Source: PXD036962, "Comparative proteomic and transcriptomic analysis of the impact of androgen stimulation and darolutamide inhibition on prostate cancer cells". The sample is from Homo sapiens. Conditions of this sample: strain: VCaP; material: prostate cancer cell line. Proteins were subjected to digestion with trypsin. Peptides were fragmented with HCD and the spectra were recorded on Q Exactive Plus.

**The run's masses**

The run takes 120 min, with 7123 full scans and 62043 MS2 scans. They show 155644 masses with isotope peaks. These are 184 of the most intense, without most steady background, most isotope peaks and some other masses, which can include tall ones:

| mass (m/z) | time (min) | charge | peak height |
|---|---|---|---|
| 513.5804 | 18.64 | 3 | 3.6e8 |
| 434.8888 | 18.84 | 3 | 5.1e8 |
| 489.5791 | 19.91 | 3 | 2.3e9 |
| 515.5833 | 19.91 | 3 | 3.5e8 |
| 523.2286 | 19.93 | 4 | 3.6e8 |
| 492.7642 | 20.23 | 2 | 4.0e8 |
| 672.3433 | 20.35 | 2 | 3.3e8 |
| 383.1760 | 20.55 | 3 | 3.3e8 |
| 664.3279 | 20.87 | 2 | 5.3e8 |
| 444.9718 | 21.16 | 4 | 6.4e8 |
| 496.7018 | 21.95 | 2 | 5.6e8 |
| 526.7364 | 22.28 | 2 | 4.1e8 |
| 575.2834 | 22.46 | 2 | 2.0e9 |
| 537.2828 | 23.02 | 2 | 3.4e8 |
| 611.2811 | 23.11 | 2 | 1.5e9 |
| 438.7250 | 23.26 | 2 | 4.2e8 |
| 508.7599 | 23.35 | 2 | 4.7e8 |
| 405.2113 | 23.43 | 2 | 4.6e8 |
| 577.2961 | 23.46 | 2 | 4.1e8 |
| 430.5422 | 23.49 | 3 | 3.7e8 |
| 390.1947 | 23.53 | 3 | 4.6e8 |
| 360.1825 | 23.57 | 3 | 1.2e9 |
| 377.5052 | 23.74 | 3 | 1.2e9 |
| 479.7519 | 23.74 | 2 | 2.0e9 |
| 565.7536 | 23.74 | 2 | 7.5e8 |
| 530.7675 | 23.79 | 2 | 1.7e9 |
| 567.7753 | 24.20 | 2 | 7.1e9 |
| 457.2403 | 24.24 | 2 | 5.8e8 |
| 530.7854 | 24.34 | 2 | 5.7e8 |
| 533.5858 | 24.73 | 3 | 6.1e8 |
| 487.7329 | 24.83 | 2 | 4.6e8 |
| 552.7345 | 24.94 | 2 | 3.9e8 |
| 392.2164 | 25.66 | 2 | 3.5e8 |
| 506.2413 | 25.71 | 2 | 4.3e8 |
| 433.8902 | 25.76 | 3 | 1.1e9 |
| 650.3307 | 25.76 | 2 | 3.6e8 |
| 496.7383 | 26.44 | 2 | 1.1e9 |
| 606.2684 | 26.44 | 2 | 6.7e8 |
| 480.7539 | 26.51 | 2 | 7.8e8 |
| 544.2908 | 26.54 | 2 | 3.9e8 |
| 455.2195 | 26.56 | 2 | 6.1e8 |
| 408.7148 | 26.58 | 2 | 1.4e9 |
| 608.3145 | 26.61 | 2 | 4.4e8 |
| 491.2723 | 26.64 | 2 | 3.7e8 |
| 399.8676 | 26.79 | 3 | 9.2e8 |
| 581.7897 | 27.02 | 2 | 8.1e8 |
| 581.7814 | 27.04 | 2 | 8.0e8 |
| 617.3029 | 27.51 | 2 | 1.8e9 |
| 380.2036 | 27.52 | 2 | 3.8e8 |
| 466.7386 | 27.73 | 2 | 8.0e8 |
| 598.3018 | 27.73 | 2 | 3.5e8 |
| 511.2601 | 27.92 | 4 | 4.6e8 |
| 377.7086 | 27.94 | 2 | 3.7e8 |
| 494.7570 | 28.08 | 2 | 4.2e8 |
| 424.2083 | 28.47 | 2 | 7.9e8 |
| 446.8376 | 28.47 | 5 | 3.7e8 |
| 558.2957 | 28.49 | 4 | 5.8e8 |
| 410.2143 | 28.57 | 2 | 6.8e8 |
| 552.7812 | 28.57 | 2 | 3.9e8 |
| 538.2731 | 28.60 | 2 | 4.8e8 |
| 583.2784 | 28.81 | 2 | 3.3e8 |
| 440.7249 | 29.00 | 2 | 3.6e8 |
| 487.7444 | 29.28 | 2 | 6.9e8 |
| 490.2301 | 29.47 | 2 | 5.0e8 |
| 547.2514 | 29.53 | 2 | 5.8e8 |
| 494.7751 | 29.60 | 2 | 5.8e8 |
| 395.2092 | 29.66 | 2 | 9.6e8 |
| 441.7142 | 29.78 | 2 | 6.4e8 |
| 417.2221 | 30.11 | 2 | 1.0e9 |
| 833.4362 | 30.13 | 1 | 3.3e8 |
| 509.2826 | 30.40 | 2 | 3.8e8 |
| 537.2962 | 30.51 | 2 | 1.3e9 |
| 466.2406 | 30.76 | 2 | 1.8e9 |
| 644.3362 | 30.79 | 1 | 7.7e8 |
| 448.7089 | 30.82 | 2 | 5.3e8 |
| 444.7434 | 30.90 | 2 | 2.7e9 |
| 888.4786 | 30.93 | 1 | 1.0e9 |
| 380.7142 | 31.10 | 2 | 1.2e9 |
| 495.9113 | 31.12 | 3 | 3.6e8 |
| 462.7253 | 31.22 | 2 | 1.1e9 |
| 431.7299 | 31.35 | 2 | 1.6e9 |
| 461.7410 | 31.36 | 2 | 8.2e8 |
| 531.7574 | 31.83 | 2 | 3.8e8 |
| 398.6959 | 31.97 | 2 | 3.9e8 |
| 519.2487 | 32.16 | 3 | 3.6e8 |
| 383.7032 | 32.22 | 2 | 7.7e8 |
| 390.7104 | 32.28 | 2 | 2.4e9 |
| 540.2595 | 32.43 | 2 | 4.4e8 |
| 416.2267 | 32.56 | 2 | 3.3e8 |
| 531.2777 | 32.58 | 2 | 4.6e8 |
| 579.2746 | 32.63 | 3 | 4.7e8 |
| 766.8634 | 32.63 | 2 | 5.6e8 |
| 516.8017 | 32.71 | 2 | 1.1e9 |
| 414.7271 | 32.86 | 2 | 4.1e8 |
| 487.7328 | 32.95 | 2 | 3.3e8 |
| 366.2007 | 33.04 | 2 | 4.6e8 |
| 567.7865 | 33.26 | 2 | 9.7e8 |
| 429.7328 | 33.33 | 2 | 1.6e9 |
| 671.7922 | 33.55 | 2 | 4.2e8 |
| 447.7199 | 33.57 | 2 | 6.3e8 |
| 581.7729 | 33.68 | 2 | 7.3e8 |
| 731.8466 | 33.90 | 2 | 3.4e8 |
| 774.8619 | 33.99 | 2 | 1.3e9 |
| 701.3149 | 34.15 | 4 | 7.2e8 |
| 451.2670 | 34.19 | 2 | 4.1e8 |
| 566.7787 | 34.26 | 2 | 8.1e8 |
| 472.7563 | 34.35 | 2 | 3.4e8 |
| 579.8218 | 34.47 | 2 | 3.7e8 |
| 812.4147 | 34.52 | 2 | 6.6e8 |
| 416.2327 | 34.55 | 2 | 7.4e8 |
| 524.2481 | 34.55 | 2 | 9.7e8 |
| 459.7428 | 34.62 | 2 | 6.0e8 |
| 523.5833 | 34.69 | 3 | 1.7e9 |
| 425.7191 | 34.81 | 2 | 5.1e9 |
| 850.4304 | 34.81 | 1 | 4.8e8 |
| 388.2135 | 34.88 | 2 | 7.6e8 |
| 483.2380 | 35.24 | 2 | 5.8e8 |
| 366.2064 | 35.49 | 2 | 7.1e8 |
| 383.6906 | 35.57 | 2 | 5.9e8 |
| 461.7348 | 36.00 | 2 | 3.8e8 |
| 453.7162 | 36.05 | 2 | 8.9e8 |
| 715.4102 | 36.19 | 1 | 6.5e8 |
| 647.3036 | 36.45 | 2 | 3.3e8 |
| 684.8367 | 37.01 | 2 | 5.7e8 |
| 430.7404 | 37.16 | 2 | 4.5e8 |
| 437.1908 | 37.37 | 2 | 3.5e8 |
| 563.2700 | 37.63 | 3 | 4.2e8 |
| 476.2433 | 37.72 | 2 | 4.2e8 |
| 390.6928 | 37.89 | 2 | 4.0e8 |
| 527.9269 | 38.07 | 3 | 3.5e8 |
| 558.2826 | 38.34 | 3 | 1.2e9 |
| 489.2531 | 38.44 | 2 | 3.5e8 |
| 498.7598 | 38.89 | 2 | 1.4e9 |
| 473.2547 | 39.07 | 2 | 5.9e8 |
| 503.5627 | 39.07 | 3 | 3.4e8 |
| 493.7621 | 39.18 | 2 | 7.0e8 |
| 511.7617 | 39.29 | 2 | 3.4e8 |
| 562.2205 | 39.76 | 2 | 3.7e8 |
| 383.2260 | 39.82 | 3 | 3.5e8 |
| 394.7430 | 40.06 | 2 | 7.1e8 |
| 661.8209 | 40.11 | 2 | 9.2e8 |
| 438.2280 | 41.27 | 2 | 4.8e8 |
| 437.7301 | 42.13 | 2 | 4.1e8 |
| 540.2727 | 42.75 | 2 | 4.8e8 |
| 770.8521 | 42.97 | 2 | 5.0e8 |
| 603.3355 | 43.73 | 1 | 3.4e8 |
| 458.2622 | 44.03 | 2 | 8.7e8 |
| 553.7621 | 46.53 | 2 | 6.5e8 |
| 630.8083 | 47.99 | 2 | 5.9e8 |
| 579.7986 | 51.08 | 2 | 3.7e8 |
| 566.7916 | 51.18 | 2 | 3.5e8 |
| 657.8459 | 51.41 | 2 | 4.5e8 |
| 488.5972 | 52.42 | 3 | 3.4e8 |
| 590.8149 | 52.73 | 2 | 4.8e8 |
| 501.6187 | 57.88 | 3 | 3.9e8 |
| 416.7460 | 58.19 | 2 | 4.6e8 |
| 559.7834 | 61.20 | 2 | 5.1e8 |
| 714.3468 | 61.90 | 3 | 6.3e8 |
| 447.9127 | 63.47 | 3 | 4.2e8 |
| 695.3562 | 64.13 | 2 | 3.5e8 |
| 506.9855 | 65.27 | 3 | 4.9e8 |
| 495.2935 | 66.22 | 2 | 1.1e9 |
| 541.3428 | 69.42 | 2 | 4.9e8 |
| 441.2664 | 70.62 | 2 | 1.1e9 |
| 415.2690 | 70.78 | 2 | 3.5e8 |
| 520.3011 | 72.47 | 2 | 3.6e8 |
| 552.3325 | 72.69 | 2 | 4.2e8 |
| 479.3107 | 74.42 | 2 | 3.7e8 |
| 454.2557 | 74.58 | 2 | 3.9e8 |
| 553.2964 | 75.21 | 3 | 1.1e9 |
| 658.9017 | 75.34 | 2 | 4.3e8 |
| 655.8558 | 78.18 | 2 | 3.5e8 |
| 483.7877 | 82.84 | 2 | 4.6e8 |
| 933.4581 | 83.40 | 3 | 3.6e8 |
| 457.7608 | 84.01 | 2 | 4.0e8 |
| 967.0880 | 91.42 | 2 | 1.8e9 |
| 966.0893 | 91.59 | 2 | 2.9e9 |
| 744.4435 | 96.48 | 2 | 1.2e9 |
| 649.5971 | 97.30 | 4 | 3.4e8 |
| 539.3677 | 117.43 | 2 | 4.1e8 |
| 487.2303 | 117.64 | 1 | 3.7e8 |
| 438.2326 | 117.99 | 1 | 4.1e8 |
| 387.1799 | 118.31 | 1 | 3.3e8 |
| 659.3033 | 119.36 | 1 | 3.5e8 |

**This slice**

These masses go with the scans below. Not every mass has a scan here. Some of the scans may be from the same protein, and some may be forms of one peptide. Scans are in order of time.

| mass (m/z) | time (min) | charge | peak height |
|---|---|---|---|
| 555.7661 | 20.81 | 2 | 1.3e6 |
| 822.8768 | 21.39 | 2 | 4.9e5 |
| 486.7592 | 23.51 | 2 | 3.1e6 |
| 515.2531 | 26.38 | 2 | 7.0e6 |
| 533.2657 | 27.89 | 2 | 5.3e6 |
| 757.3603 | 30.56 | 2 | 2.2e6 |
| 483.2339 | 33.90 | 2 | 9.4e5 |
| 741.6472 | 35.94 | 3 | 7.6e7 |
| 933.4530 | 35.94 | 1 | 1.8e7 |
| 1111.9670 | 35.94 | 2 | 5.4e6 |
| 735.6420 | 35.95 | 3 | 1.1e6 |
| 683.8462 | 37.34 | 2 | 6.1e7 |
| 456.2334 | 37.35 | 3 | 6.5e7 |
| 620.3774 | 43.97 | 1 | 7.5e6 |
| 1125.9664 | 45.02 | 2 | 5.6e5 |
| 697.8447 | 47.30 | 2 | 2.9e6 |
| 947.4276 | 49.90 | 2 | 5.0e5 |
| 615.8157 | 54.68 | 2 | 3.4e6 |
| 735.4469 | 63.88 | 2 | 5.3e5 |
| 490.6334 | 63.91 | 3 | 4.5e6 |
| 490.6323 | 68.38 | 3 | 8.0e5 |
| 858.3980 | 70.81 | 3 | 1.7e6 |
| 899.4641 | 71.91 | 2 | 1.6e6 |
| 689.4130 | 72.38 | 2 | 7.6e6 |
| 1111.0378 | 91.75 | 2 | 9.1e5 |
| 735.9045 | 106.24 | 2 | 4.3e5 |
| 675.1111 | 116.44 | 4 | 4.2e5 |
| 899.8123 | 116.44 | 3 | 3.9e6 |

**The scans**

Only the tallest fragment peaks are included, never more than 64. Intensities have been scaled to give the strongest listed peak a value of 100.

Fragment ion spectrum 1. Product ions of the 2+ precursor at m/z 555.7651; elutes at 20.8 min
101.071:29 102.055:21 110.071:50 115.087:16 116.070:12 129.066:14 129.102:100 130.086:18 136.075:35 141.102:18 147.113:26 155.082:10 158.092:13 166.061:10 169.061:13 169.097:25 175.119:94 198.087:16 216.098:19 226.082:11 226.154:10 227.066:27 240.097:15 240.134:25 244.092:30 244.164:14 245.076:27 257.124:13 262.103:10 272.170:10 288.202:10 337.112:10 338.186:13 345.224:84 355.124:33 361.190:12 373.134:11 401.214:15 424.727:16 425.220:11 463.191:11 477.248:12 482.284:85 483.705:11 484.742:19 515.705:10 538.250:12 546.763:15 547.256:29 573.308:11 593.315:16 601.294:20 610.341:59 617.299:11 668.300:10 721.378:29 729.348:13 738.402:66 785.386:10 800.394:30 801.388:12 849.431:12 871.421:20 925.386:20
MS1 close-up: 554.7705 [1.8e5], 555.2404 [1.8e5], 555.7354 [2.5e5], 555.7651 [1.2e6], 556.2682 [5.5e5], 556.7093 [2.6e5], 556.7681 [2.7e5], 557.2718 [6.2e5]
Shortlist:
  [Formyl]-ESQQQHGLR	strong, 90%
From: Signal recognition particle subunit SRP68 (SRP68, Q9UHB9)
Ions assigned: 175.119 is y1+; 482.284 is y4+; 345.224 is y3+; 738.402 is y6+; 610.341 is y5+; 110.071 is immonium H; 355.124 is b3-H2O+; 721.378 is y6-NH3+; 101.071 is immonium Q; 547.256 is prec-NH3++; 245.076 is b2+; 227.066 is b2-H2O+; 102.055 is immonium E; 216.098 is internal SQ; 198.087 is internal SQ-H2O; 593.315 is y5-NH3+; 546.763 is prec-H2O++; 257.124 is internal QQ; 158.092 is y1-NH3+; 477.248 is y8++; 361.190 is y6-NH3++; 849.431 is y7-NH3+; 425.220 is y7-NH3++; 373.134 is b3+; 288.202 is y2+

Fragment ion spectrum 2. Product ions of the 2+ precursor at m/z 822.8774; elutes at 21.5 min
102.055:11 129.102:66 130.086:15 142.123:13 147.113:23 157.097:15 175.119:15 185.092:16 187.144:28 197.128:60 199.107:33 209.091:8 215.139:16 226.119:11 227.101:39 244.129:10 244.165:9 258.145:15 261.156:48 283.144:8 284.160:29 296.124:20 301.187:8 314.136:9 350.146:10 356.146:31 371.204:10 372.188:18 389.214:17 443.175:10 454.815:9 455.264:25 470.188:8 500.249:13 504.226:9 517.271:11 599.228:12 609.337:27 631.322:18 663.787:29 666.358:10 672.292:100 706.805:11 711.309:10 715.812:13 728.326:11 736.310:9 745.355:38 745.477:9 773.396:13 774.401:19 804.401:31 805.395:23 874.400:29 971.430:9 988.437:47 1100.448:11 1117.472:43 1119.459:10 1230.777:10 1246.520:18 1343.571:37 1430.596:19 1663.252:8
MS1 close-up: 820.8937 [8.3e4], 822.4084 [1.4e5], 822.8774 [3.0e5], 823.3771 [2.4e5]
Shortlist:
  ITSPEENENNQQNK	very strong, 99%
From: Doublecortin domain-containing protein 2 (DCDC2, Q9UHG0)
Ions assigned: 672.292 is y11++; 129.102 is y1-H2O+; 197.128 is b2-H2O+; 261.156 is y2+; 988.437 is y8+; 1117.472 is y9+; 227.101 is internal PE; 745.355 is y6+; 1343.571 is y11+; 199.107 is internal PE-CO; 356.146 is internal PEE; 663.787 is y11-NH3++; 284.160 is b3-H2O+; 874.400 is y7+; 187.144 is a2+; 147.113 is y1+; 296.124 is internal SPE-H2O; 1430.596 is y12+; 1246.520 is y10+; 372.188 is y3-NH3+; 631.322 is y5+; 389.214 is y3+; 215.139 is b2+; 185.092 is internal SP; 130.086 is y1-NH3+; 157.097 is internal SP-CO; 500.249 is y4-NH3+; 715.812 is y12++; 599.228 is internal PEENE; 1100.448 is y9-NH3+; 728.326 is y6-NH3+; 102.055 is immonium E; 517.271 is y4+; 706.805 is y12-H2O++; 244.129 is y2-NH3+; 371.204 is y3-H2O+; 443.175 is internal SPEE; 314.136 is internal SPE; 971.430 is y8-NH3+; 209.091 is internal PE-H2O; 470.188 is internal PEEN

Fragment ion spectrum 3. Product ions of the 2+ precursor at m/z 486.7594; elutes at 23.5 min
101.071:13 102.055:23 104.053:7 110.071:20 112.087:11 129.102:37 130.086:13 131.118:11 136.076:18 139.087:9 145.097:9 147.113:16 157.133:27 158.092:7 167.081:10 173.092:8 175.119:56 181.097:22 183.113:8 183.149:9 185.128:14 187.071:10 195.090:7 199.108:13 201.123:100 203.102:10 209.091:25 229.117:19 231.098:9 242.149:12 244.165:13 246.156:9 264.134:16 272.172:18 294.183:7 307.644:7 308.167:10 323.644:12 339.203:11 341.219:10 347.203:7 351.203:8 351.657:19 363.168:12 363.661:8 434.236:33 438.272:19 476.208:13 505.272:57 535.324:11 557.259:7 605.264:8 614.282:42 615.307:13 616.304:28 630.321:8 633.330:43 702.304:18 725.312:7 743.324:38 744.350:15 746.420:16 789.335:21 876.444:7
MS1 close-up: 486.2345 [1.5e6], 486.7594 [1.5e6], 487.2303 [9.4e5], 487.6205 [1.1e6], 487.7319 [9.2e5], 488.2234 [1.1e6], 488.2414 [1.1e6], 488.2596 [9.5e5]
Shortlist:
  EPIQASTAR	very strong, 99%
From: Transcription factor IIIB 90 kDa subunit (BRF1, Q92994)
Ions assigned: 505.272 is y5+; 175.119 is y1+; 633.330 is y6+; 434.236 is y4+; 616.304 is y6-NH3+; 209.091 is b2-H2O+; 102.055 is a1+; 746.420 is y7+; 199.108 is a2+; 101.071 is immonium Q; 339.203 is internal PIQ; 112.087 is immonium R-NH3; 308.167 is y6-H2O++; 246.156 is y2+; 158.092 is y1-NH3+; 347.203 is y3+

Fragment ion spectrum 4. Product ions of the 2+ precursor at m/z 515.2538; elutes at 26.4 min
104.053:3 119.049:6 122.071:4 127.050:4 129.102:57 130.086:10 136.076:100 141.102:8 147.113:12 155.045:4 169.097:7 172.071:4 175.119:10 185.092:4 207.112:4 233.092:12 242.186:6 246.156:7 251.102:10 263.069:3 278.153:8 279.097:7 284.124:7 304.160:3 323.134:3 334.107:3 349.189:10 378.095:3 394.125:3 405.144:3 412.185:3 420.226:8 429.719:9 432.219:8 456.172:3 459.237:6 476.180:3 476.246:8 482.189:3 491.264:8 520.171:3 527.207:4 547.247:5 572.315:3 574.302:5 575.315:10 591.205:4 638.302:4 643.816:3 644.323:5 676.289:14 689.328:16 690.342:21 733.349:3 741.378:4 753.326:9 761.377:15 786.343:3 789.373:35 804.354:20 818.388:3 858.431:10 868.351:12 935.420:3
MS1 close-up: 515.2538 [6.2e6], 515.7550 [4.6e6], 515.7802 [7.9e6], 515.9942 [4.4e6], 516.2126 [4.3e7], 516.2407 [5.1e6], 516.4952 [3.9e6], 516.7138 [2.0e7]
Shortlist:
  GNPADVTEAR	very strong, 99%
From: Phospholipid phosphatase 2 (PLPP2, O43688)
Ions assigned: 690.342 is y6+; 761.377 is y7+; 858.431 is y8+; 175.119 is y1+; 575.315 is y5+; 429.719 is y8++; 476.246 is y4+; 246.156 is y2+; 172.071 is b2+; 155.045 is b2-NH3+; 323.134 is b4-NH3+
Likely also present: YDDM[Oxidation]AAAMK [z=2] - 147.113 is y1+; 278.153 is y2+; 279.097 is b2+; 349.189 is y3+; 394.125 is b3+; 420.226 is y4+; 491.264 is y5+; 638.302 is y6+; 753.326 is y7+; 868.351 is y8+

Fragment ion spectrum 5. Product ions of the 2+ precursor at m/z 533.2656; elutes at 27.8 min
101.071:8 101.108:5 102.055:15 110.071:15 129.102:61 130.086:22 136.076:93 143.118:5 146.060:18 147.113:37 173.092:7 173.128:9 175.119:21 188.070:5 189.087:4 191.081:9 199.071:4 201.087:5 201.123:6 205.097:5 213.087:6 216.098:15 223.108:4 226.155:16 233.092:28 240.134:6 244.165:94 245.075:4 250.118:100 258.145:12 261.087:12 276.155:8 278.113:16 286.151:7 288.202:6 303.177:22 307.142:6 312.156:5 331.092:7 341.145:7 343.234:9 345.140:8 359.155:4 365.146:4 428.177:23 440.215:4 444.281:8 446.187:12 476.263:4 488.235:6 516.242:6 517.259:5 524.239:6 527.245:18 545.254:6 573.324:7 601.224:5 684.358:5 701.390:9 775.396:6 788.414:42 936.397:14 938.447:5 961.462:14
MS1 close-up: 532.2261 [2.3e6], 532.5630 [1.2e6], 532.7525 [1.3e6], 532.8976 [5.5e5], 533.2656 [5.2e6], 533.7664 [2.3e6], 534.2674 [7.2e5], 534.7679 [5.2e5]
Shortlist:
  NYSQETVPK	very strong, 99%
From: Sickle tail protein homolog (KIAA1217, Q5T5P2)
Ions assigned: 250.118 is a2+; 244.165 is y2+; 136.076 is immonium Y; 129.102 is y1-H2O+; 788.414 is y7+; 147.113 is y1+; 130.086 is y1-NH3+; 278.113 is b2+; 226.155 is y2-H2O+; 216.098 is internal SQ; 102.055 is immonium E; 261.087 is b2-NH3+; 446.187 is internal SQET; 343.234 is y3+; 173.128 is internal TV-CO; 101.071 is immonium Q; 444.281 is y4+; 345.140 is internal SQE; 573.324 is y5+; 341.145 is internal QET-H2O; 201.123 is internal TV; 684.358 is y6-NH3+; 101.108 is immonium K; 359.155 is internal QET; 365.146 is b3+

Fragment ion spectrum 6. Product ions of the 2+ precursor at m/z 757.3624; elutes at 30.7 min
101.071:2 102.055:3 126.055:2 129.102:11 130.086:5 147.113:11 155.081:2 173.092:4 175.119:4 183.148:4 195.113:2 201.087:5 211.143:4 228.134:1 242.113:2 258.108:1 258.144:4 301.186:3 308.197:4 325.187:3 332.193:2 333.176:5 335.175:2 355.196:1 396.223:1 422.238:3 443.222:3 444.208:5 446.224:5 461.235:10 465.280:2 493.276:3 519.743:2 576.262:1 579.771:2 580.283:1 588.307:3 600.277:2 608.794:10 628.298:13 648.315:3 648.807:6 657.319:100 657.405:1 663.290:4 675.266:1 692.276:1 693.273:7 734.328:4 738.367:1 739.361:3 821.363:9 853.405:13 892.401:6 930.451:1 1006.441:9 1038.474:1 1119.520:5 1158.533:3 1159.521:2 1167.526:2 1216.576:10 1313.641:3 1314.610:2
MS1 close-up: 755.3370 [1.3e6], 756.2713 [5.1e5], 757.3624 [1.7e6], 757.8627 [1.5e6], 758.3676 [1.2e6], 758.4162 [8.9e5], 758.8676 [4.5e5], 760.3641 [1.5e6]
Shortlist:
  AEPPLNASASDQGEK	very strong, 99%
From: Hypoxia up-regulated protein 1 (HYOU1, Q9Y4L1)
Ions assigned: 657.319 is y13++; 147.113 is y1+; 129.102 is y1-H2O+; 461.235 is y4+; 608.794 is y12++; 1216.576 is y12+; 821.363 is y8+; 1006.441 is y10+; 892.401 is y9+; 648.807 is y13-NH3++; 201.087 is b2+; 130.086 is y1-NH3+; 444.208 is y4-NH3+; 1119.520 is y11+; 333.176 is y3+; 308.197 is internal PPL; 173.092 is a2+; 211.143 is internal PL; 183.148 is internal PL-CO; 663.290 is y6+; 258.144 is y2-H2O+; 734.328 is y7+; 648.315 is y13-H2O++; 1313.641 is y13+; 422.238 is internal PPLN; 102.055 is immonium E; 325.187 is internal PLN; 443.222 is y4-H2O+; 493.276 is internal PPLNA; 195.113 is internal PP; 101.071 is immonium Q; 600.277 is y12-NH3++; 576.262 is y5+; 396.223 is internal PLNA; 228.134 is internal LN

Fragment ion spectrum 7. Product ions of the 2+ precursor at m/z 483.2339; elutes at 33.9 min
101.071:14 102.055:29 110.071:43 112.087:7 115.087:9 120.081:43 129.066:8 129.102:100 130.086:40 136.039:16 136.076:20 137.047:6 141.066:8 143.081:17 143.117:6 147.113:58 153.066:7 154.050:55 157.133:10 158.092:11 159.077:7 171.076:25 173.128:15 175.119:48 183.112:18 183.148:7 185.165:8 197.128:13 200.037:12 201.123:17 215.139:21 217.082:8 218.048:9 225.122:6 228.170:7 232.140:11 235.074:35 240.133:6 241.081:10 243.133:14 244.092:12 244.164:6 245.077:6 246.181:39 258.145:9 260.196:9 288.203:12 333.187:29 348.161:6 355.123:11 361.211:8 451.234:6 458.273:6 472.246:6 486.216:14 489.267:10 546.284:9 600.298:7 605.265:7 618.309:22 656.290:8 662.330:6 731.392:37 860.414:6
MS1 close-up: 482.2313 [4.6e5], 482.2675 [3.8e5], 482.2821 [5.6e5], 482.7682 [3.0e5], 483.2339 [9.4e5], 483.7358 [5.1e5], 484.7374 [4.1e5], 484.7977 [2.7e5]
Shortlist:
  SM[Oxidation]IEQDVK	very strong, 98%
From: TBC1 domain family member 5 (TBC1D5, Q92609)
Ions assigned: 129.102 is y1-H2O+; 147.113 is y1+; 130.086 is y1-NH3+; 246.181 is y2+; 731.392 is y6+; 235.074 is b2+; 102.055 is immonium E; 171.076 is b2-CH4SO+; 618.309 is y5+; 486.216 is internal IEQD; 101.071 is immonium Q; 489.267 is y4+; 656.290 is b6-CH4SO+; 361.211 is y3+; 605.265 is b5+; 600.298 is y5-H2O+; 228.170 is y2-H2O+; 451.234 is prec-CH4SO++; 348.161 is b3+; 860.414 is y7-H2O+

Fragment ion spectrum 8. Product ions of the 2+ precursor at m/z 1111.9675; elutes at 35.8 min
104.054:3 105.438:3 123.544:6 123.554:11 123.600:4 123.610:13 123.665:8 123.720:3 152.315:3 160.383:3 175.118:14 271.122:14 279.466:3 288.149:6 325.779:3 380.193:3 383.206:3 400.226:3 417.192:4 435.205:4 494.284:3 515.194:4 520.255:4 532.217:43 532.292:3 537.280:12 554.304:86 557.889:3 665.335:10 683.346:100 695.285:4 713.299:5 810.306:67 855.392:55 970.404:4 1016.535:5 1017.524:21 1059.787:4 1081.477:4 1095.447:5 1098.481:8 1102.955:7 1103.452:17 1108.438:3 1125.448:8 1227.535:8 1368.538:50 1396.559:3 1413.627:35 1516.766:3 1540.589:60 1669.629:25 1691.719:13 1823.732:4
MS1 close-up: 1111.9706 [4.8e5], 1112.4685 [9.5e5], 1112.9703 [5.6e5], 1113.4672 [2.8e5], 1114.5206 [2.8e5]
Shortlist:
  MREDYDSVEQDGDEPGPQR	very strong, 99%
From: RNA-binding protein 8A (RBM8A, Q9Y5S9)
Ions assigned: 683.346 is y6+; 554.304 is y5+; 810.306 is b6+; 1540.589 is b13+; 855.392 is y8+; 1368.538 is b11+; 532.217 is b4+; 1413.627 is y13+; 1669.629 is b14+; 1103.452 is prec-NH3++; 271.122 is b2-NH3+; 175.118 is y1+; 1691.719 is y15+; 537.280 is y5-NH3+; 665.335 is y6-H2O+; 1098.481 is y10+; 1125.448 is b9+; 1227.535 is y11+; 1102.955 is prec-H2O++; 288.149 is b2+; 695.285 is b5+; 417.192 is b3+; 515.194 is b4-NH3+; 1108.438 is b9-NH3+; 380.193 is internal PGPQ; 400.226 is y3+; 383.206 is y3-NH3+; 104.054 is immonium M

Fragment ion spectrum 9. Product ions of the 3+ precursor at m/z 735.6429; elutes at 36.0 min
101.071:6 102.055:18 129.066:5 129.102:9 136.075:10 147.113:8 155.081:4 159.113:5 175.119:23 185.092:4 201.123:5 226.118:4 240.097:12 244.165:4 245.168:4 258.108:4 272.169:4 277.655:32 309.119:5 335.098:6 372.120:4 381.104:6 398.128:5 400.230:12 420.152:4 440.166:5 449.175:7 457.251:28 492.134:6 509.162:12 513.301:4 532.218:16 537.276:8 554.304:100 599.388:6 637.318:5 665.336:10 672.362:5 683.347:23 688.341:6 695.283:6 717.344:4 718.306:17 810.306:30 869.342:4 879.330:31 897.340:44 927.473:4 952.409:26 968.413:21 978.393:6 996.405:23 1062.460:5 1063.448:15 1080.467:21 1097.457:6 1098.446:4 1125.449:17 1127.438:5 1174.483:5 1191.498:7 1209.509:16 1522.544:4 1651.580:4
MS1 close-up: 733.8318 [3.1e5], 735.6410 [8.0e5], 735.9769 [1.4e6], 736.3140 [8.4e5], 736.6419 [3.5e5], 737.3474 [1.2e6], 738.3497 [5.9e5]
Shortlist:
  MREDYDSVEQD[Dehydrated]GDEPGPQR	weak, 45%
  MREDYDSVEQDGD[Dehydrated]EPGPQR	weak, 40%
Localization is not certain.
From: RNA-binding protein 8A (RBM8A, Q9Y5S9)
Ions assigned (first sequence): 554.304 is y5+; 897.340 is b7+; 277.655 is y5++; 879.330 is b7-H2O+; 810.306 is b6+; 457.251 is y4+; 952.409 is y9+; 175.119 is y1+; 683.347 is y6+; 996.405 is b8+; 968.413 is a8+; 1080.467 is y10+; 102.055 is immonium E; 1125.449 is b9+; 532.218 is b4+; 1209.509 is y11+; 1063.448 is y10-NH3+; 400.230 is y3+; 240.097 is internal EQ-H2O; 665.336 is y6-H2O+; 136.075 is immonium Y; 537.276 is y5-NH3+; 1191.498 is y11-H2O+; 449.175 is b7++; 1097.457 is a9+; 978.393 is b8-H2O+; 101.071 is immonium Q; 695.283 is b5+; 1062.460 is y10-H2O+; 440.166 is b7-H2O++; 398.128 is internal QD[Dehydrated]GD; 869.342 is a7+; 155.081 is internal PG; 226.118 is internal PQ; 258.108 is internal EQ

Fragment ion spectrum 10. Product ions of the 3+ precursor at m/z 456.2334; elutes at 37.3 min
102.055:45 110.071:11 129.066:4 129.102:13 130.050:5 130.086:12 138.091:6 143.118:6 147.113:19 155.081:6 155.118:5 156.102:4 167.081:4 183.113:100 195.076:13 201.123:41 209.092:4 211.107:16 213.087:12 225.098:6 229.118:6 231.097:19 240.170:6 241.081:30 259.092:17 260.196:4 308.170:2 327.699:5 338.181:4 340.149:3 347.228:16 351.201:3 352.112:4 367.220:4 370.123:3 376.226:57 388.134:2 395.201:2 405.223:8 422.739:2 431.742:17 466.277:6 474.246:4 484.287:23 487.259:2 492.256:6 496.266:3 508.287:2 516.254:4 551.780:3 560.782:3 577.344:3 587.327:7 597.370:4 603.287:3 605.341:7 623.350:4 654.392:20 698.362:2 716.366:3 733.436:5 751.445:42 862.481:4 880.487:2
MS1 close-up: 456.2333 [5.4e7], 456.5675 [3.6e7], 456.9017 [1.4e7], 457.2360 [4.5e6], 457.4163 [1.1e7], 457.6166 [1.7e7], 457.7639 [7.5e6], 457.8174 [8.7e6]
Shortlist:
  EVEEEPGIHSLK	very strong, 99%
From: Hypoxia up-regulated protein 1 (HYOU1, Q9Y4L1)
Ions assigned: 376.226 is y7++; 102.055 is a1+; 751.445 is y7+; 201.123 is a2+; 241.081 is internal EE-H2O; 484.287 is y4+; 654.392 is y6+; 231.097 is internal EE-CO; 147.113 is y1+; 259.092 is internal EE; 431.742 is y8-H2O++; 347.228 is y3+; 211.107 is b2-H2O+; 129.102 is y1-H2O+; 130.086 is y1-NH3+; 110.071 is immonium H; 405.223 is internal PGIH; 605.341 is internal PGIHSL; 155.081 is internal PG; 225.098 is internal HS; 229.118 is b2+; 492.256 is internal PGIHS; 466.277 is y4-H2O+; 733.436 is y7-H2O+; 327.699 is y6++; 260.196 is y2+; 862.481 is y8-H2O+; 367.220 is y7-H2O++; 597.370 is y5+; 338.181 is internal IHS; 340.149 is b3-H2O+; 560.782 is y10-H2O++; 370.123 is internal EEE-H2O; 496.266 is y9-H2O++; 388.134 is internal EEE; 395.201 is internal GIHS; 308.170 is internal GIH; 880.487 is y8+

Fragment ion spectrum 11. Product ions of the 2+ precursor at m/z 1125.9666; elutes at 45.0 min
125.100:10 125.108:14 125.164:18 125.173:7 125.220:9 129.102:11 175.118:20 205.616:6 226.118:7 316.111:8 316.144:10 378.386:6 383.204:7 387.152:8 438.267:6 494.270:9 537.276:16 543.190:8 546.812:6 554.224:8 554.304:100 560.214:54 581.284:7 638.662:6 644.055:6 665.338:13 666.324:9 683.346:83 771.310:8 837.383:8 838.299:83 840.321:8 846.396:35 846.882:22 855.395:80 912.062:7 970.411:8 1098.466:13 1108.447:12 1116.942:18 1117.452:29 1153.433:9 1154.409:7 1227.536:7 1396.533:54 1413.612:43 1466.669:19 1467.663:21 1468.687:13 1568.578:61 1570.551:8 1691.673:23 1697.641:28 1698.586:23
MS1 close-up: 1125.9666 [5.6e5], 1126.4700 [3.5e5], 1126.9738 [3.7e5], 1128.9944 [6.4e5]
Compared with scan 8, this peptide measures about 28.00 Da heavier. Shared peaks include that scan's y1+, y5+, y6+, y8+, y10+, y11+ and y13+. Shifted by that mass: scan 8's b2+ to 316.144, b4+ to 560.214, b6+ to 838.299, b9+ to 1153.433, b11+ to 1396.533.
Shortlist:
  [Formyl]-MREDYDSVEQDGDEPGPQR	strong, 90%
From: RNA-binding protein 8A (RBM8A, Q9Y5S9)
Ions assigned: 554.304 is y5+; 683.346 is y6+; 838.299 is b6+; 855.395 is y8+; 1568.578 is b13+; 1396.533 is b11+; 560.214 is b4+; 1413.612 is y13+; 1117.452 is prec-NH3++; 1697.641 is b14+; 175.118 is y1+; 1116.942 is prec-H2O++; 537.276 is y5-NH3+; 1098.466 is y10+; 665.338 is y6-H2O+; 316.144 is b2+; 666.324 is y6-NH3+; 1153.433 is b9+; 840.321 is b14-H2O++; 970.411 is y9+; 543.190 is b4-NH3+; 837.383 is y8-H2O+; 1227.536 is y11+; 383.204 is y3-NH3+; 226.118 is internal PQ

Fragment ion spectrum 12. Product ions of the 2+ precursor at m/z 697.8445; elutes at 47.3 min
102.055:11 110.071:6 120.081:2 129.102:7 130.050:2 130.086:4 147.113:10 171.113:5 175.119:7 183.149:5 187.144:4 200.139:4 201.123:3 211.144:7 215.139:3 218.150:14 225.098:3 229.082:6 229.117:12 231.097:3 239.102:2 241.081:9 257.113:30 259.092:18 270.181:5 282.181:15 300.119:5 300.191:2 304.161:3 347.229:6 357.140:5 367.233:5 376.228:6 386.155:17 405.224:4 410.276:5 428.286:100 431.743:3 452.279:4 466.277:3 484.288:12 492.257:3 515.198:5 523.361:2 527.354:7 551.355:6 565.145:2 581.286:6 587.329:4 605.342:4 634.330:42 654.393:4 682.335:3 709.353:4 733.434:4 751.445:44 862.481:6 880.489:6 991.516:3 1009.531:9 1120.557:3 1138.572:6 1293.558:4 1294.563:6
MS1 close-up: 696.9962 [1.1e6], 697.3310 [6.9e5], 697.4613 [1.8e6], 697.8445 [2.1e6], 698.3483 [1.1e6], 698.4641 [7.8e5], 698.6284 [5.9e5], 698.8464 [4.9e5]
Relative to scan 10, the neutral mass is about 28.00 Da heavier. Recurring here: scan 10's y1+, y3+, y4+, y6+, y7+, y7++ and y8+. Moved by the same mass: scan 10's b2+ to 257.113.
Shortlist:
  [Formyl]-EVEEEPGIHSLK	strong, 90%
From: Hypoxia up-regulated protein 1 (HYOU1, Q9Y4L1)
Ions assigned: 751.445 is y7+; 257.113 is b2+; 386.155 is b3+; 484.288 is y4+; 229.117 is a2+; 102.055 is immonium E; 147.113 is y1+; 1009.531 is y9+; 129.102 is y1-H2O+; 347.229 is y3+; 880.489 is y8+; 862.481 is y8-H2O+; 1138.572 is y10+; 376.228 is y7++; 110.071 is immonium H; 515.198 is b4+; 405.224 is internal PGIH; 733.434 is y7-H2O+; 654.393 is y6+; 130.086 is y1-NH3+; 605.342 is internal PGIHSL; 431.743 is y8-H2O++; 1120.557 is y10-H2O+; 991.516 is y9-H2O+; 466.277 is y4-H2O+; 492.257 is internal PGIHS; 130.050 is a1+; 239.102 is b2-H2O+

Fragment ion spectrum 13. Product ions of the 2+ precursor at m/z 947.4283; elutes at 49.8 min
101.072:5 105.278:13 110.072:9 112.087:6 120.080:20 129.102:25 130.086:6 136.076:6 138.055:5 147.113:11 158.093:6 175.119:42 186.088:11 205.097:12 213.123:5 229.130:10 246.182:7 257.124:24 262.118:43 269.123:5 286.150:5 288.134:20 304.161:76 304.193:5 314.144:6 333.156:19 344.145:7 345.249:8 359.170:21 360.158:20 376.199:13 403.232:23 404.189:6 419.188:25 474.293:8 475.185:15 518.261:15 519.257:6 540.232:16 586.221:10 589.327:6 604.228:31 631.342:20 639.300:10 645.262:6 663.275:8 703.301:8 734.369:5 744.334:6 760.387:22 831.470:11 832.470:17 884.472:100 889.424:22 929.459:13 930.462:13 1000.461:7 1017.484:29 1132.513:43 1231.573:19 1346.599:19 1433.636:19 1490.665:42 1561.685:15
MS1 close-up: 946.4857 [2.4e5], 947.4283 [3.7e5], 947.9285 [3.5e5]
Shortlist:
  FGGAAGSDVDQEEIVDER	very strong, 99%
From: E3 ubiquitin-protein ligase RNF14 (RNF14, Q9UBS8)
Ions assigned: 304.161 is y2+; 262.118 is b3+; 1132.513 is y9+; 175.119 is y1+; 1490.665 is y13+; 1017.484 is y8+; 419.188 is y3+; 257.124 is internal GGAA; 760.387 is y6+; 889.424 is y7+; 631.342 is y5+; 120.080 is immonium F; 1346.599 is y11+; 1433.636 is y12+; 1231.573 is y10+; 333.156 is b4+; 518.261 is y4+; 1561.685 is y14+; 376.199 is a5+; 205.097 is b2+; 186.088 is internal GGA; 663.275 is b8+; 344.145 is internal VDE; 1000.461 is y8-NH3+; 744.334 is b9-H2O+; 112.087 is immonium R-NH3; 404.189 is b5+; 158.093 is y1-NH3+; 645.262 is b8-H2O+; 286.150 is y2-H2O+; 101.072 is immonium Q

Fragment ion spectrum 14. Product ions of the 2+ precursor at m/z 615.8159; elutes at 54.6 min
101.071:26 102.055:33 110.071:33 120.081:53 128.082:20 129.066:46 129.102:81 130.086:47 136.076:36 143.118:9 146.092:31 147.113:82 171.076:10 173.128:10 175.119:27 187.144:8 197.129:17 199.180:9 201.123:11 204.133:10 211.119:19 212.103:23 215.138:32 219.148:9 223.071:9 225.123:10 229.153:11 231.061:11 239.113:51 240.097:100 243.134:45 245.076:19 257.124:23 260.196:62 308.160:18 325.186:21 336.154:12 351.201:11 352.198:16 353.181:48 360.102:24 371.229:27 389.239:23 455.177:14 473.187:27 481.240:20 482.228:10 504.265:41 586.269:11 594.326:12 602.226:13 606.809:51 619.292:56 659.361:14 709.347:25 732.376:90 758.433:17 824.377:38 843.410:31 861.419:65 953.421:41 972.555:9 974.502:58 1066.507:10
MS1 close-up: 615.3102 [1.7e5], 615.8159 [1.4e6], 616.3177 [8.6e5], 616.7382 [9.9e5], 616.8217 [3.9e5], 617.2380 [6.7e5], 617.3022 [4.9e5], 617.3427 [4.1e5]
Shortlist:
  QQLELDDELK	very strong, 99%
From: Beclin-1 (BECN1, Q14457)
Ions assigned: 240.097 is b2-NH3+; 732.376 is y6+; 147.113 is y1+; 129.102 is y1-H2O+; 861.419 is y7+; 260.196 is y2+; 974.502 is y8+; 619.292 is y5+; 239.113 is b2-H2O+; 606.809 is prec-H2O++; 353.181 is b3-NH3+; 130.086 is y1-NH3+; 243.134 is internal LE; 953.421 is b8-H2O+; 504.265 is y4+; 824.377 is b7-H2O+; 102.055 is immonium E; 215.138 is internal LE-CO; 843.410 is y7-H2O+; 473.187 is internal ELDD; 371.229 is y3-H2O+; 101.071 is a1+; 709.347 is b6-H2O+; 360.102 is internal DDE; 389.239 is y3+; 257.124 is b2+; 481.240 is b4-H2O+; 245.076 is internal DE; 352.198 is b3-H2O+; 594.326 is b5-H2O+; 231.061 is internal DD; 482.228 is b4-NH3+; 225.123 is internal LE-H2O; 1066.507 is b9-H2O+

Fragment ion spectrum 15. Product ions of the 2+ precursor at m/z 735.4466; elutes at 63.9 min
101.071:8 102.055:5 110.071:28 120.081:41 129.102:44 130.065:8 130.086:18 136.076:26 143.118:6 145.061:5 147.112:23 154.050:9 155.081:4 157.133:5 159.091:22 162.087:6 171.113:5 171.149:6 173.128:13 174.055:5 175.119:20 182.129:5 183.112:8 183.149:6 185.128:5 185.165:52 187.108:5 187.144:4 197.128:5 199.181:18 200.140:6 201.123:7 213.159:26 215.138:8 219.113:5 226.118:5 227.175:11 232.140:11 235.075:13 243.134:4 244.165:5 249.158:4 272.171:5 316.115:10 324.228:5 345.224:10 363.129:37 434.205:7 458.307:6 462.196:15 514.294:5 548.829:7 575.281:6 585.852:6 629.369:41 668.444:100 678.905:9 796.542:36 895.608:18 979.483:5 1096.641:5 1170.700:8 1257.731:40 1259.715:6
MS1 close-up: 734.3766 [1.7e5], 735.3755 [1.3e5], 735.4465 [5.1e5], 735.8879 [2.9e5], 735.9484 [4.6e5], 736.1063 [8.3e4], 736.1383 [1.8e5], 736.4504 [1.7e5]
Shortlist:
  LVSGW[Dioxidation]VKPIIIGR	strong, 90%
From: Isocitrate dehydrogenase [NADP] cytoplasmic (IDH1, O75874)
Ions assigned: 668.444 is y6+; 185.165 is a2+; 629.369 is y11++; 1257.731 is y11+; 363.129 is internal SGW[Dioxidation]; 796.542 is y7+; 213.159 is b2+; 159.091 is immonium W; 175.119 is y1+; 199.181 is internal II-CO; 895.608 is y8+; 462.196 is internal VSGW[Dioxidation]; 232.140 is y2+; 227.175 is internal II; 345.224 is y3+; 678.905 is y12++; 1170.700 is y10+; 548.829 is y9-NH3++; 143.118 is internal IG-CO; 575.281 is b5+; 458.307 is y4+; 585.852 is y10++; 1096.641 is y9-NH3+; 145.061 is internal SG; 187.108 is internal VS; 324.228 is internal PII; 171.113 is internal IG

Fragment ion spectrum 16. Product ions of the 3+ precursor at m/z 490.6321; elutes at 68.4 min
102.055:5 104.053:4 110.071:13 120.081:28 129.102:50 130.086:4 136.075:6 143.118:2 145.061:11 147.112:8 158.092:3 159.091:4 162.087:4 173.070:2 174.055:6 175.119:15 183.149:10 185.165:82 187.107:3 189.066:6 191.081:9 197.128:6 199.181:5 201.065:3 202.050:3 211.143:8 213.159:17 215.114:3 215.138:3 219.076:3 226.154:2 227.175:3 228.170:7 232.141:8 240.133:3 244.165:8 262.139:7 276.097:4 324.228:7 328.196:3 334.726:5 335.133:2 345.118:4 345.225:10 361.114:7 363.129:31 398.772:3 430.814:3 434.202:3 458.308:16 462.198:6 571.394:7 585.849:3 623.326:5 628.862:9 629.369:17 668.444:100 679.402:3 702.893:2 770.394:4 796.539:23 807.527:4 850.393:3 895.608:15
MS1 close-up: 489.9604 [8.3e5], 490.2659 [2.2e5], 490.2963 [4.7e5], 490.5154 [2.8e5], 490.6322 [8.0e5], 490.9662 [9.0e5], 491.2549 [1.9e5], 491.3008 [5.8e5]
The same neutral mass as scan 15, in a different charge state, but 4 min later. The peaks in common include scan 15's y2+, y3+, y4+, y6+, y7+, y8+, y10++ and y11++.
Shortlist:
  LVSGW[Dioxidation]VKPIIIGR	strong, 85%
From: Isocitrate dehydrogenase [NADP] cytoplasmic (IDH1, O75874)
Ions assigned: 668.444 is y6+; 185.165 is a2+; 363.129 is internal SGW[Dioxidation]; 796.539 is y7+; 213.159 is b2+; 629.369 is y11++; 458.308 is y4+; 175.119 is y1+; 895.608 is y8+; 145.061 is internal SG; 345.225 is y3+; 183.149 is internal PI-CO; 211.143 is internal PI; 232.141 is y2+; 571.394 is y5+; 228.170 is internal VK; 324.228 is internal PII; 462.198 is internal VSGW[Dioxidation]; 334.726 is y6++; 199.181 is internal II-CO; 159.091 is immonium W; 345.118 is internal SGW[Dioxidation]-H2O; 276.097 is internal GW[Dioxidation]; 328.196 is y3-NH3+; 158.092 is y1-NH3+; 585.849 is y10++; 215.114 is y2-NH3+; 187.107 is internal VS; 398.772 is y7++; 227.175 is internal II; 226.154 is internal KP

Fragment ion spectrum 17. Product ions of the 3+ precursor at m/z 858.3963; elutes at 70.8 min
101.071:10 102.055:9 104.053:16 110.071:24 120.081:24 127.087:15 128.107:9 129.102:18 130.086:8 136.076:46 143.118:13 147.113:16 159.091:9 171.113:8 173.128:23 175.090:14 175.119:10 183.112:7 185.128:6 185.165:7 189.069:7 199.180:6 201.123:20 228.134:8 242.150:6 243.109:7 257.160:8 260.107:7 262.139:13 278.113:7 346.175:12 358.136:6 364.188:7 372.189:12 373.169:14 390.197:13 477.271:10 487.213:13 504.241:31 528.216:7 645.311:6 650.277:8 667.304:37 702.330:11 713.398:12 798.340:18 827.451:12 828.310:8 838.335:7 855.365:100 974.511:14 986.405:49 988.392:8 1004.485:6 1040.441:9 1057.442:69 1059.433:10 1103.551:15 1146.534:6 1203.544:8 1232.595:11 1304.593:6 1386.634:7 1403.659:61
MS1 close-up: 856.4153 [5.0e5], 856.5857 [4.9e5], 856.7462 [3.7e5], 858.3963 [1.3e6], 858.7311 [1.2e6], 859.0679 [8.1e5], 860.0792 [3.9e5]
Shortlist: no confident match

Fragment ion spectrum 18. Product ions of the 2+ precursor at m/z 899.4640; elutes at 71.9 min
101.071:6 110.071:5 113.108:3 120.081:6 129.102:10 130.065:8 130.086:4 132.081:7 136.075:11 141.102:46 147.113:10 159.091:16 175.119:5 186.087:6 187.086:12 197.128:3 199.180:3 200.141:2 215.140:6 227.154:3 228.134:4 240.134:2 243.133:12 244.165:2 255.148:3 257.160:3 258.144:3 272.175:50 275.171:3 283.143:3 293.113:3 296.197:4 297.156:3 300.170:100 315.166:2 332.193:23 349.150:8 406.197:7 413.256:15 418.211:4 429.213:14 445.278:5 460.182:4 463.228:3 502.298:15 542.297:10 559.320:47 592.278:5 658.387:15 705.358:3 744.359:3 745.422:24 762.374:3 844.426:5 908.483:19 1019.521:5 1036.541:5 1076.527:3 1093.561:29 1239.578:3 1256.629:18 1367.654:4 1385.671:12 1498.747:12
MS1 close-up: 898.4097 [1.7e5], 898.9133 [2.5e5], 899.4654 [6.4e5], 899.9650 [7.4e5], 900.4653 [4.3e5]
Shortlist:
  IWLEYGQYSVGGIGQK	very strong, 99%
From: Spliceosome associated factor 3, U4/U6 recycling protein (SART3, Q15020)
Ions assigned: 300.170 is b2+; 272.175 is a2+; 559.320 is y6+; 1093.561 is y11+; 745.422 is y8+; 332.193 is y3+; 908.483 is y9+; 1256.629 is y12+; 159.091 is immonium W; 502.298 is y5+; 413.256 is b3+; 658.387 is y7+; 429.213 is internal WLE; 1498.747 is y14+; 1385.671 is y13+; 243.133 is internal LE; 136.075 is immonium Y; 147.113 is y1+; 129.102 is y1-H2O+; 542.297 is b4+; 349.150 is internal YGQ; 406.197 is internal LEY; 186.087 is internal GQ; 101.071 is immonium Q; 215.140 is internal LE-CO; 1019.521 is y10-NH3+; 445.278 is y4+; 1036.541 is y10+; 592.278 is internal WLEY; 130.086 is y1-NH3+; 1367.654 is y13-H2O+; 228.134 is internal GGI; 275.171 is y2+; 762.374 is b6+; 258.144 is y2-NH3+; 293.113 is internal EY; 1076.527 is y11-NH3+; 705.358 is b5+; 257.160 is y2-H2O+; 315.166 is y3-NH3+

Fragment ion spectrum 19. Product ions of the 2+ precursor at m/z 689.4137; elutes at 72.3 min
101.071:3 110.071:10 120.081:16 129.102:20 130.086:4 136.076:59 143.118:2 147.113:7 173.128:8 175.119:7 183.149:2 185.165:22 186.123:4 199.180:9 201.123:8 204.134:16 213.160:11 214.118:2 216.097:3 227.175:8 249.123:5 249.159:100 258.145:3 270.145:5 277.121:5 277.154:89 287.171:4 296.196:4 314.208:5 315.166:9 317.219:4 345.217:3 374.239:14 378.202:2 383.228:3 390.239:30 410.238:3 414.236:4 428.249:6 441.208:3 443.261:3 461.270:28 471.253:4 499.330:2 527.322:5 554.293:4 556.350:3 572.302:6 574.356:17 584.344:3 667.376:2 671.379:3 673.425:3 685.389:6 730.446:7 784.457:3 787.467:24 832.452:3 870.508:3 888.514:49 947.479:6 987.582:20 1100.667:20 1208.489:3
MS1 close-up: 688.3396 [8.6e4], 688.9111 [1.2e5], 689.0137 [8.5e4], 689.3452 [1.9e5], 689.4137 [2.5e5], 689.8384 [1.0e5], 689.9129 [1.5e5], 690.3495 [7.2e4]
Shortlist:
  YILVTGGVISGIGK with an M+1 precursor	strong, 90%
From: CTP synthase 2 (CTPS2, Q9NRF8) (or a close relative)
Ions assigned: 249.159 is a2+; 277.154 is b2+; 136.076 is immonium Y; 888.514 is y10+; 390.239 is b3+; 461.270 is y5+; 787.467 is y9+; 185.165 is internal LV-CO; 1100.667 is y12+; 987.582 is y11+; 129.102 is y1-H2O+; 574.356 is y6+; 204.134 is y2+; 374.239 is y4+; 213.160 is internal LV; 315.166 is internal VTGG; 199.180 is internal IL-CO; 173.128 is internal VT-CO; 227.175 is internal IL; 201.123 is internal VT; 730.446 is y8+; 147.113 is y1+; 314.208 is internal LVT; 186.123 is y2-H2O+; 317.219 is y3+; 130.086 is y1-NH3+; 296.196 is internal LVT-H2O; 258.145 is internal VTG; 870.508 is y10-H2O+; 443.261 is y5-H2O+; 556.350 is y6-H2O+; 673.425 is y7+; 216.097 is internal TGG; 214.118 is internal GGV

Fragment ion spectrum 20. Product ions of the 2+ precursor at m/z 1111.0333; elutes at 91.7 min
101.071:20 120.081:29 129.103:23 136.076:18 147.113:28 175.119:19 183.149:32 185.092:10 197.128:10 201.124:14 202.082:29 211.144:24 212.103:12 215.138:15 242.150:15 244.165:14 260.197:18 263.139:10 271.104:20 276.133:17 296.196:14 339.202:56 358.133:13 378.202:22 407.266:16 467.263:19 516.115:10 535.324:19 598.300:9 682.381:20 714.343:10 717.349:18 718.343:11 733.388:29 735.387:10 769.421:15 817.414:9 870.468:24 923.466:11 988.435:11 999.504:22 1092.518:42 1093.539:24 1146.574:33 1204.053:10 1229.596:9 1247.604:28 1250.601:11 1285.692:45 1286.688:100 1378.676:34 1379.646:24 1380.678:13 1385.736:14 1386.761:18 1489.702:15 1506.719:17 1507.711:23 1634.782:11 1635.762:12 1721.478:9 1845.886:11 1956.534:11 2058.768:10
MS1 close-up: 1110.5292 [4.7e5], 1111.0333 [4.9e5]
Shortlist:
  SNSSPLQQ[Deamidated]MTFETSFQFLK	moderate, 70%
  SNSSPLQQMTFETSFQFLK with an M+1 precursor	very weak, 25%
Deamidation and a 13C precursor both add about 1 Da.
From: DNA-directed RNA polymerase I subunit RPA1 (POLR1A, O95602)
Ions assigned (first sequence): 339.202 is internal PLQ; 1378.676 is y11+; 1146.574 is y9+; 202.082 is b2+; 120.081 is immonium F; 147.113 is y1+; 870.468 is y7+; 129.103 is y1-H2O+; 1507.711 is y12+; 999.504 is y8+; 682.381 is y5+; 271.104 is b3-H2O+; 101.071 is immonium Q; 535.324 is y4+; 260.197 is y2+; 407.266 is y3+; 1489.702 is y12-H2O+; 769.421 is y6+; 358.133 is b4-H2O+; 1635.762 is y13+; 1845.886 is y15+; 923.466 is y15++; 714.343 is b7+; 1229.596 is y10-H2O+

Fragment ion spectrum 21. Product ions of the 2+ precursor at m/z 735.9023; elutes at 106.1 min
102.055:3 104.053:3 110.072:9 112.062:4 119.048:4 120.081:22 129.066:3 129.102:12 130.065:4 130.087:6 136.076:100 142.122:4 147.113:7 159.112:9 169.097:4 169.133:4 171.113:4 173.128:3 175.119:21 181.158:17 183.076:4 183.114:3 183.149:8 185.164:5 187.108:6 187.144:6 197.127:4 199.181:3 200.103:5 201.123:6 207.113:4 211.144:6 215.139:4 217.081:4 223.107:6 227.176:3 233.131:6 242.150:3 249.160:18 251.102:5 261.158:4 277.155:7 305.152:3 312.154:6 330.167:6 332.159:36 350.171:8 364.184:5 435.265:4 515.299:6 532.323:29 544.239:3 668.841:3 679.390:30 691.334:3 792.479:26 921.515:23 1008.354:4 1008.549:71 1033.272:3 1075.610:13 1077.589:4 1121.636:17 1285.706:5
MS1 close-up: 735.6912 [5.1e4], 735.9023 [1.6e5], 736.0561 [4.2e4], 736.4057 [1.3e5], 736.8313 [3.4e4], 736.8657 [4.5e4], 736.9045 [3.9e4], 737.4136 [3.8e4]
Shortlist:
  VSYLSEIFPLFR	very strong, 99%
From: Hexosaminidase D (HEXD, Q8WVB3)
Ions assigned: 136.076 is immonium Y; 1008.549 is y8+; 332.159 is b3-H2O+; 679.390 is y5+; 532.323 is y4+; 792.479 is y6+; 921.515 is y7+; 120.081 is immonium F; 175.119 is y1+; 249.160 is internal YL-CO; 1121.636 is y9+; 159.112 is a2+; 350.171 is b3+; 183.149 is internal PL-CO; 277.155 is internal YL; 515.299 is y4-NH3+; 211.144 is internal PL; 187.108 is b2+; 312.154 is internal LSE-H2O; 201.123 is internal LS; 330.167 is internal LSE; 223.107 is internal SY-CO; 364.184 is internal SYL; 251.102 is internal SY; 261.158 is internal IF; 435.265 is y3+; 217.081 is internal SE; 169.097 is b2-H2O+; 183.114 is internal LS-H2O; 173.128 is internal LS-CO; 102.055 is immonium E

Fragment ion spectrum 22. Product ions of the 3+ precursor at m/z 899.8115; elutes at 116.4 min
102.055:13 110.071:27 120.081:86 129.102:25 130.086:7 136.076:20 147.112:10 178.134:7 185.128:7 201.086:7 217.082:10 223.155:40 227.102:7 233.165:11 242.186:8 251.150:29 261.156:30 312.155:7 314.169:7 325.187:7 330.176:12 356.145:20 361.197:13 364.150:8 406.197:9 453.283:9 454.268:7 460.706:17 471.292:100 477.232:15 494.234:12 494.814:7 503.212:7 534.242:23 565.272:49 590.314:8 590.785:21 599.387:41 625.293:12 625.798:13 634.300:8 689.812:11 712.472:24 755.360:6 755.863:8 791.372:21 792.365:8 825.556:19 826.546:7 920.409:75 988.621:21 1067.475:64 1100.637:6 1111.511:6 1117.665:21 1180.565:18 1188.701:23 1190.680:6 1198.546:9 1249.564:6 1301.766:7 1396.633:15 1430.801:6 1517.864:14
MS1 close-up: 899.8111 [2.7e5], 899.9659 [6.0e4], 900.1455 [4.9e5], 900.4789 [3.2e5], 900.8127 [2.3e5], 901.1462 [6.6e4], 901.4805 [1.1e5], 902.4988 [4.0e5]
Shortlist:
  HIQDAPEEFISELAEYLIKPLNK	very strong, 99%
From: E3 UFM1-protein ligase 1 (UFL1, O94874)
Ions assigned: 471.292 is y4+; 120.081 is immonium F; 920.409 is b8+; 1067.475 is b9+; 565.272 is b5+; 599.387 is y5+; 223.155 is a2+; 261.156 is y2+; 251.150 is b2+; 110.071 is immonium H; 129.102 is y1-H2O+; 712.472 is y6+; 1188.701 is y10+; 534.242 is b9++; 1117.665 is y9+; 590.785 is b10++; 791.372 is b7+; 988.621 is y8+; 356.145 is internal PEE; 136.076 is immonium Y; 825.556 is y7+; 1180.565 is b10+; 460.706 is b8++; 477.232 is internal EFIS; 1396.633 is b12+; 1517.864 is y13+; 102.055 is immonium E; 361.197 is b3-H2O+; 625.798 is b11-NH3++; 625.293 is b11-H2O++; 494.234 is b4+; 689.812 is b12-H2O++; 217.082 is internal SE; 147.112 is y1+; 406.197 is internal EYL; 453.283 is y4-H2O+; 755.863 is b13++ isotope; 634.300 is b11++; 364.150 is internal AEY; 242.186 is internal IK; 185.128 is internal LA; 314.169 is internal ELA; 201.086 is internal AE; 503.212 is internal PEEF; 454.268 is y4-NH3+; 1301.766 is y11+; 325.187 is internal PLN; 130.086 is y1-NH3+; 227.102 is internal PE; 494.814 is y8++; 755.360 is b13++; 1249.564 is b11-H2O+; 1100.637 is y9-NH3+; 1430.801 is y12+

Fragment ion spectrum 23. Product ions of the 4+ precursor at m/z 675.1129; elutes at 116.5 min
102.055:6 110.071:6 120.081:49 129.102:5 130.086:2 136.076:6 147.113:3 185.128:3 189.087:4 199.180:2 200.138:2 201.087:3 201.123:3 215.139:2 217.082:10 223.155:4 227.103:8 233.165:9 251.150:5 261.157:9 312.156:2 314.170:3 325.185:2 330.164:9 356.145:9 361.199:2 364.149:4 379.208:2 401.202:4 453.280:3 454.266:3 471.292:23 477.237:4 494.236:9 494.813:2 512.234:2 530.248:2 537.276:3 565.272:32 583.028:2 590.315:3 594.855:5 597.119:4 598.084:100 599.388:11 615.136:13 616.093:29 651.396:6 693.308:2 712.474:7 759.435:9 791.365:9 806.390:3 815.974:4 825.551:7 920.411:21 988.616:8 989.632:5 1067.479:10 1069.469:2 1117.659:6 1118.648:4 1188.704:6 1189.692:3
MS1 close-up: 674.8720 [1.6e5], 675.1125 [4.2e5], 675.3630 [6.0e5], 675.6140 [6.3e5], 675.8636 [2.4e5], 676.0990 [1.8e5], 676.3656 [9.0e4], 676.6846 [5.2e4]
Same neutral mass as scan 22, at another charge and at about the same time. Shared peaks include scan 22's y4+, y5+, y6+, y7+, y8+, y8++, y9+ and y10+.
Shortlist:
  HIQDAPEEFISELAEYLIKPLNK	very strong, 99%
From: E3 UFM1-protein ligase 1 (UFL1, O94874)
Ions assigned: 120.081 is immonium F; 565.272 is b5+; 471.292 is y4+; 920.411 is b8+; 599.388 is y5+; 217.082 is internal SE; 1067.479 is b9+; 356.145 is internal PEE; 759.435 is y13++; 791.365 is b7+; 330.164 is internal ISE; 261.157 is y2+; 494.236 is b4+; 988.616 is y8+; 227.103 is internal PE; 825.551 is y7+; 712.474 is y6+; 102.055 is immonium E; 110.071 is immonium H; 651.396 is y11++; 1188.704 is y10+; 1117.659 is y9+; 136.076 is immonium Y; 129.102 is y1-H2O+; 251.150 is b2+; 594.855 is y10++; 364.149 is internal AEY; 223.155 is a2+; 477.237 is internal EFIS; 815.974 is y14++; 401.202 is internal SELA; 189.087 is internal SE-CO; 147.113 is y1+; 537.276 is a5+; 201.123 is internal IS; 454.266 is y4-NH3+; 453.280 is y4-H2O+; 314.170 is internal ELA; 185.128 is internal LA; 201.087 is internal AE; 312.156 is internal ISE-H2O; 325.185 is internal PLN; 494.813 is y8++; 379.208 is b3+; 130.086 is y1-NH3+; 361.199 is b3-H2O+

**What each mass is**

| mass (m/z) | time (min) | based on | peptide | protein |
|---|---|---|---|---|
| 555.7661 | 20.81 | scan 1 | [Formyl]-ESQQQHGLR | SRP68 |
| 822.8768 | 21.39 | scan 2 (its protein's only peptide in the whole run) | ITSPEENENNQQNK | DCDC2 (rests on one peptide) |
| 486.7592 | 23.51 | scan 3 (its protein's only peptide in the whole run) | EPIQASTAR | BRF1 (rests on one peptide) |
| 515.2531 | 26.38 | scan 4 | GNPADVTEAR | PLPP2 |
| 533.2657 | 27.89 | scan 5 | NYSQETVPK | KIAA1217 |
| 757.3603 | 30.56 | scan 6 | AEPPLNASASDQGEK | HYOU1 |
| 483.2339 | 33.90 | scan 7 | SM[Oxidation]IEQDVK | TBC1D5 |
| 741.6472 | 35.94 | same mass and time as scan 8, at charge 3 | MREDYDSVEQDGDEPGPQR | RBM8A |
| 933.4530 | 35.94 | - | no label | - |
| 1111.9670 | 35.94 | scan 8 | MREDYDSVEQDGDEPGPQR | RBM8A |
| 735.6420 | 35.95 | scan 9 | MREDYDSVEQD[Dehydrated]GDEPGPQR (site uncertain) | RBM8A |
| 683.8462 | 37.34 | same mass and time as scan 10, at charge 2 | EVEEEPGIHSLK | HYOU1 |
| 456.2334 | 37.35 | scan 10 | EVEEEPGIHSLK | HYOU1 |
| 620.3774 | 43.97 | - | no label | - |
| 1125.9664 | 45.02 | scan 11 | [Formyl]-MREDYDSVEQDGDEPGPQR | RBM8A |
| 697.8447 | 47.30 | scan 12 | [Formyl]-EVEEEPGIHSLK | HYOU1 |
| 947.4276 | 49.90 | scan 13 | FGGAAGSDVDQEEIVDER | RNF14 |
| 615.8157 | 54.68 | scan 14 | QQLELDDELK | BECN1 |
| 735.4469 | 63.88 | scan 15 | LVSGW[Dioxidation]VKPIIIGR | IDH1 |
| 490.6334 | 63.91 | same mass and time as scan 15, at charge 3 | LVSGW[Dioxidation]VKPIIIGR | IDH1 |
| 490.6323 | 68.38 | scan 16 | LVSGW[Dioxidation]VKPIIIGR | IDH1 |
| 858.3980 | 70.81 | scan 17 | no label | - |
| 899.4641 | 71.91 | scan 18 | IWLEYGQYSVGGIGQK | SART3 |
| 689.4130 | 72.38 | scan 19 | YILVTGGVISGIGK with an M+1 precursor | CTPS2 (or a close relative) |
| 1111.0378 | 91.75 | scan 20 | SNSSPLQQ[Deamidated]MTFETSFQFLK (uncertain) | POLR1A |
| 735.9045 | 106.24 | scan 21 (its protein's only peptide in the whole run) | VSYLSEIFPLFR | HEXD (rests on one peptide) |
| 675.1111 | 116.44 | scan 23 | HIQDAPEEFISELAEYLIKPLNK | UFL1 |
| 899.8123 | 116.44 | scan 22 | HIQDAPEEFISELAEYLIKPLNK | UFL1 |

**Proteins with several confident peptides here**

- Scans 6, 10 and 12: 2 peptides of Hypoxia up-regulated protein 1 (HYOU1, Q9Y4L1). These scans cover residues 452-463 and 926-940 of its 999 residues.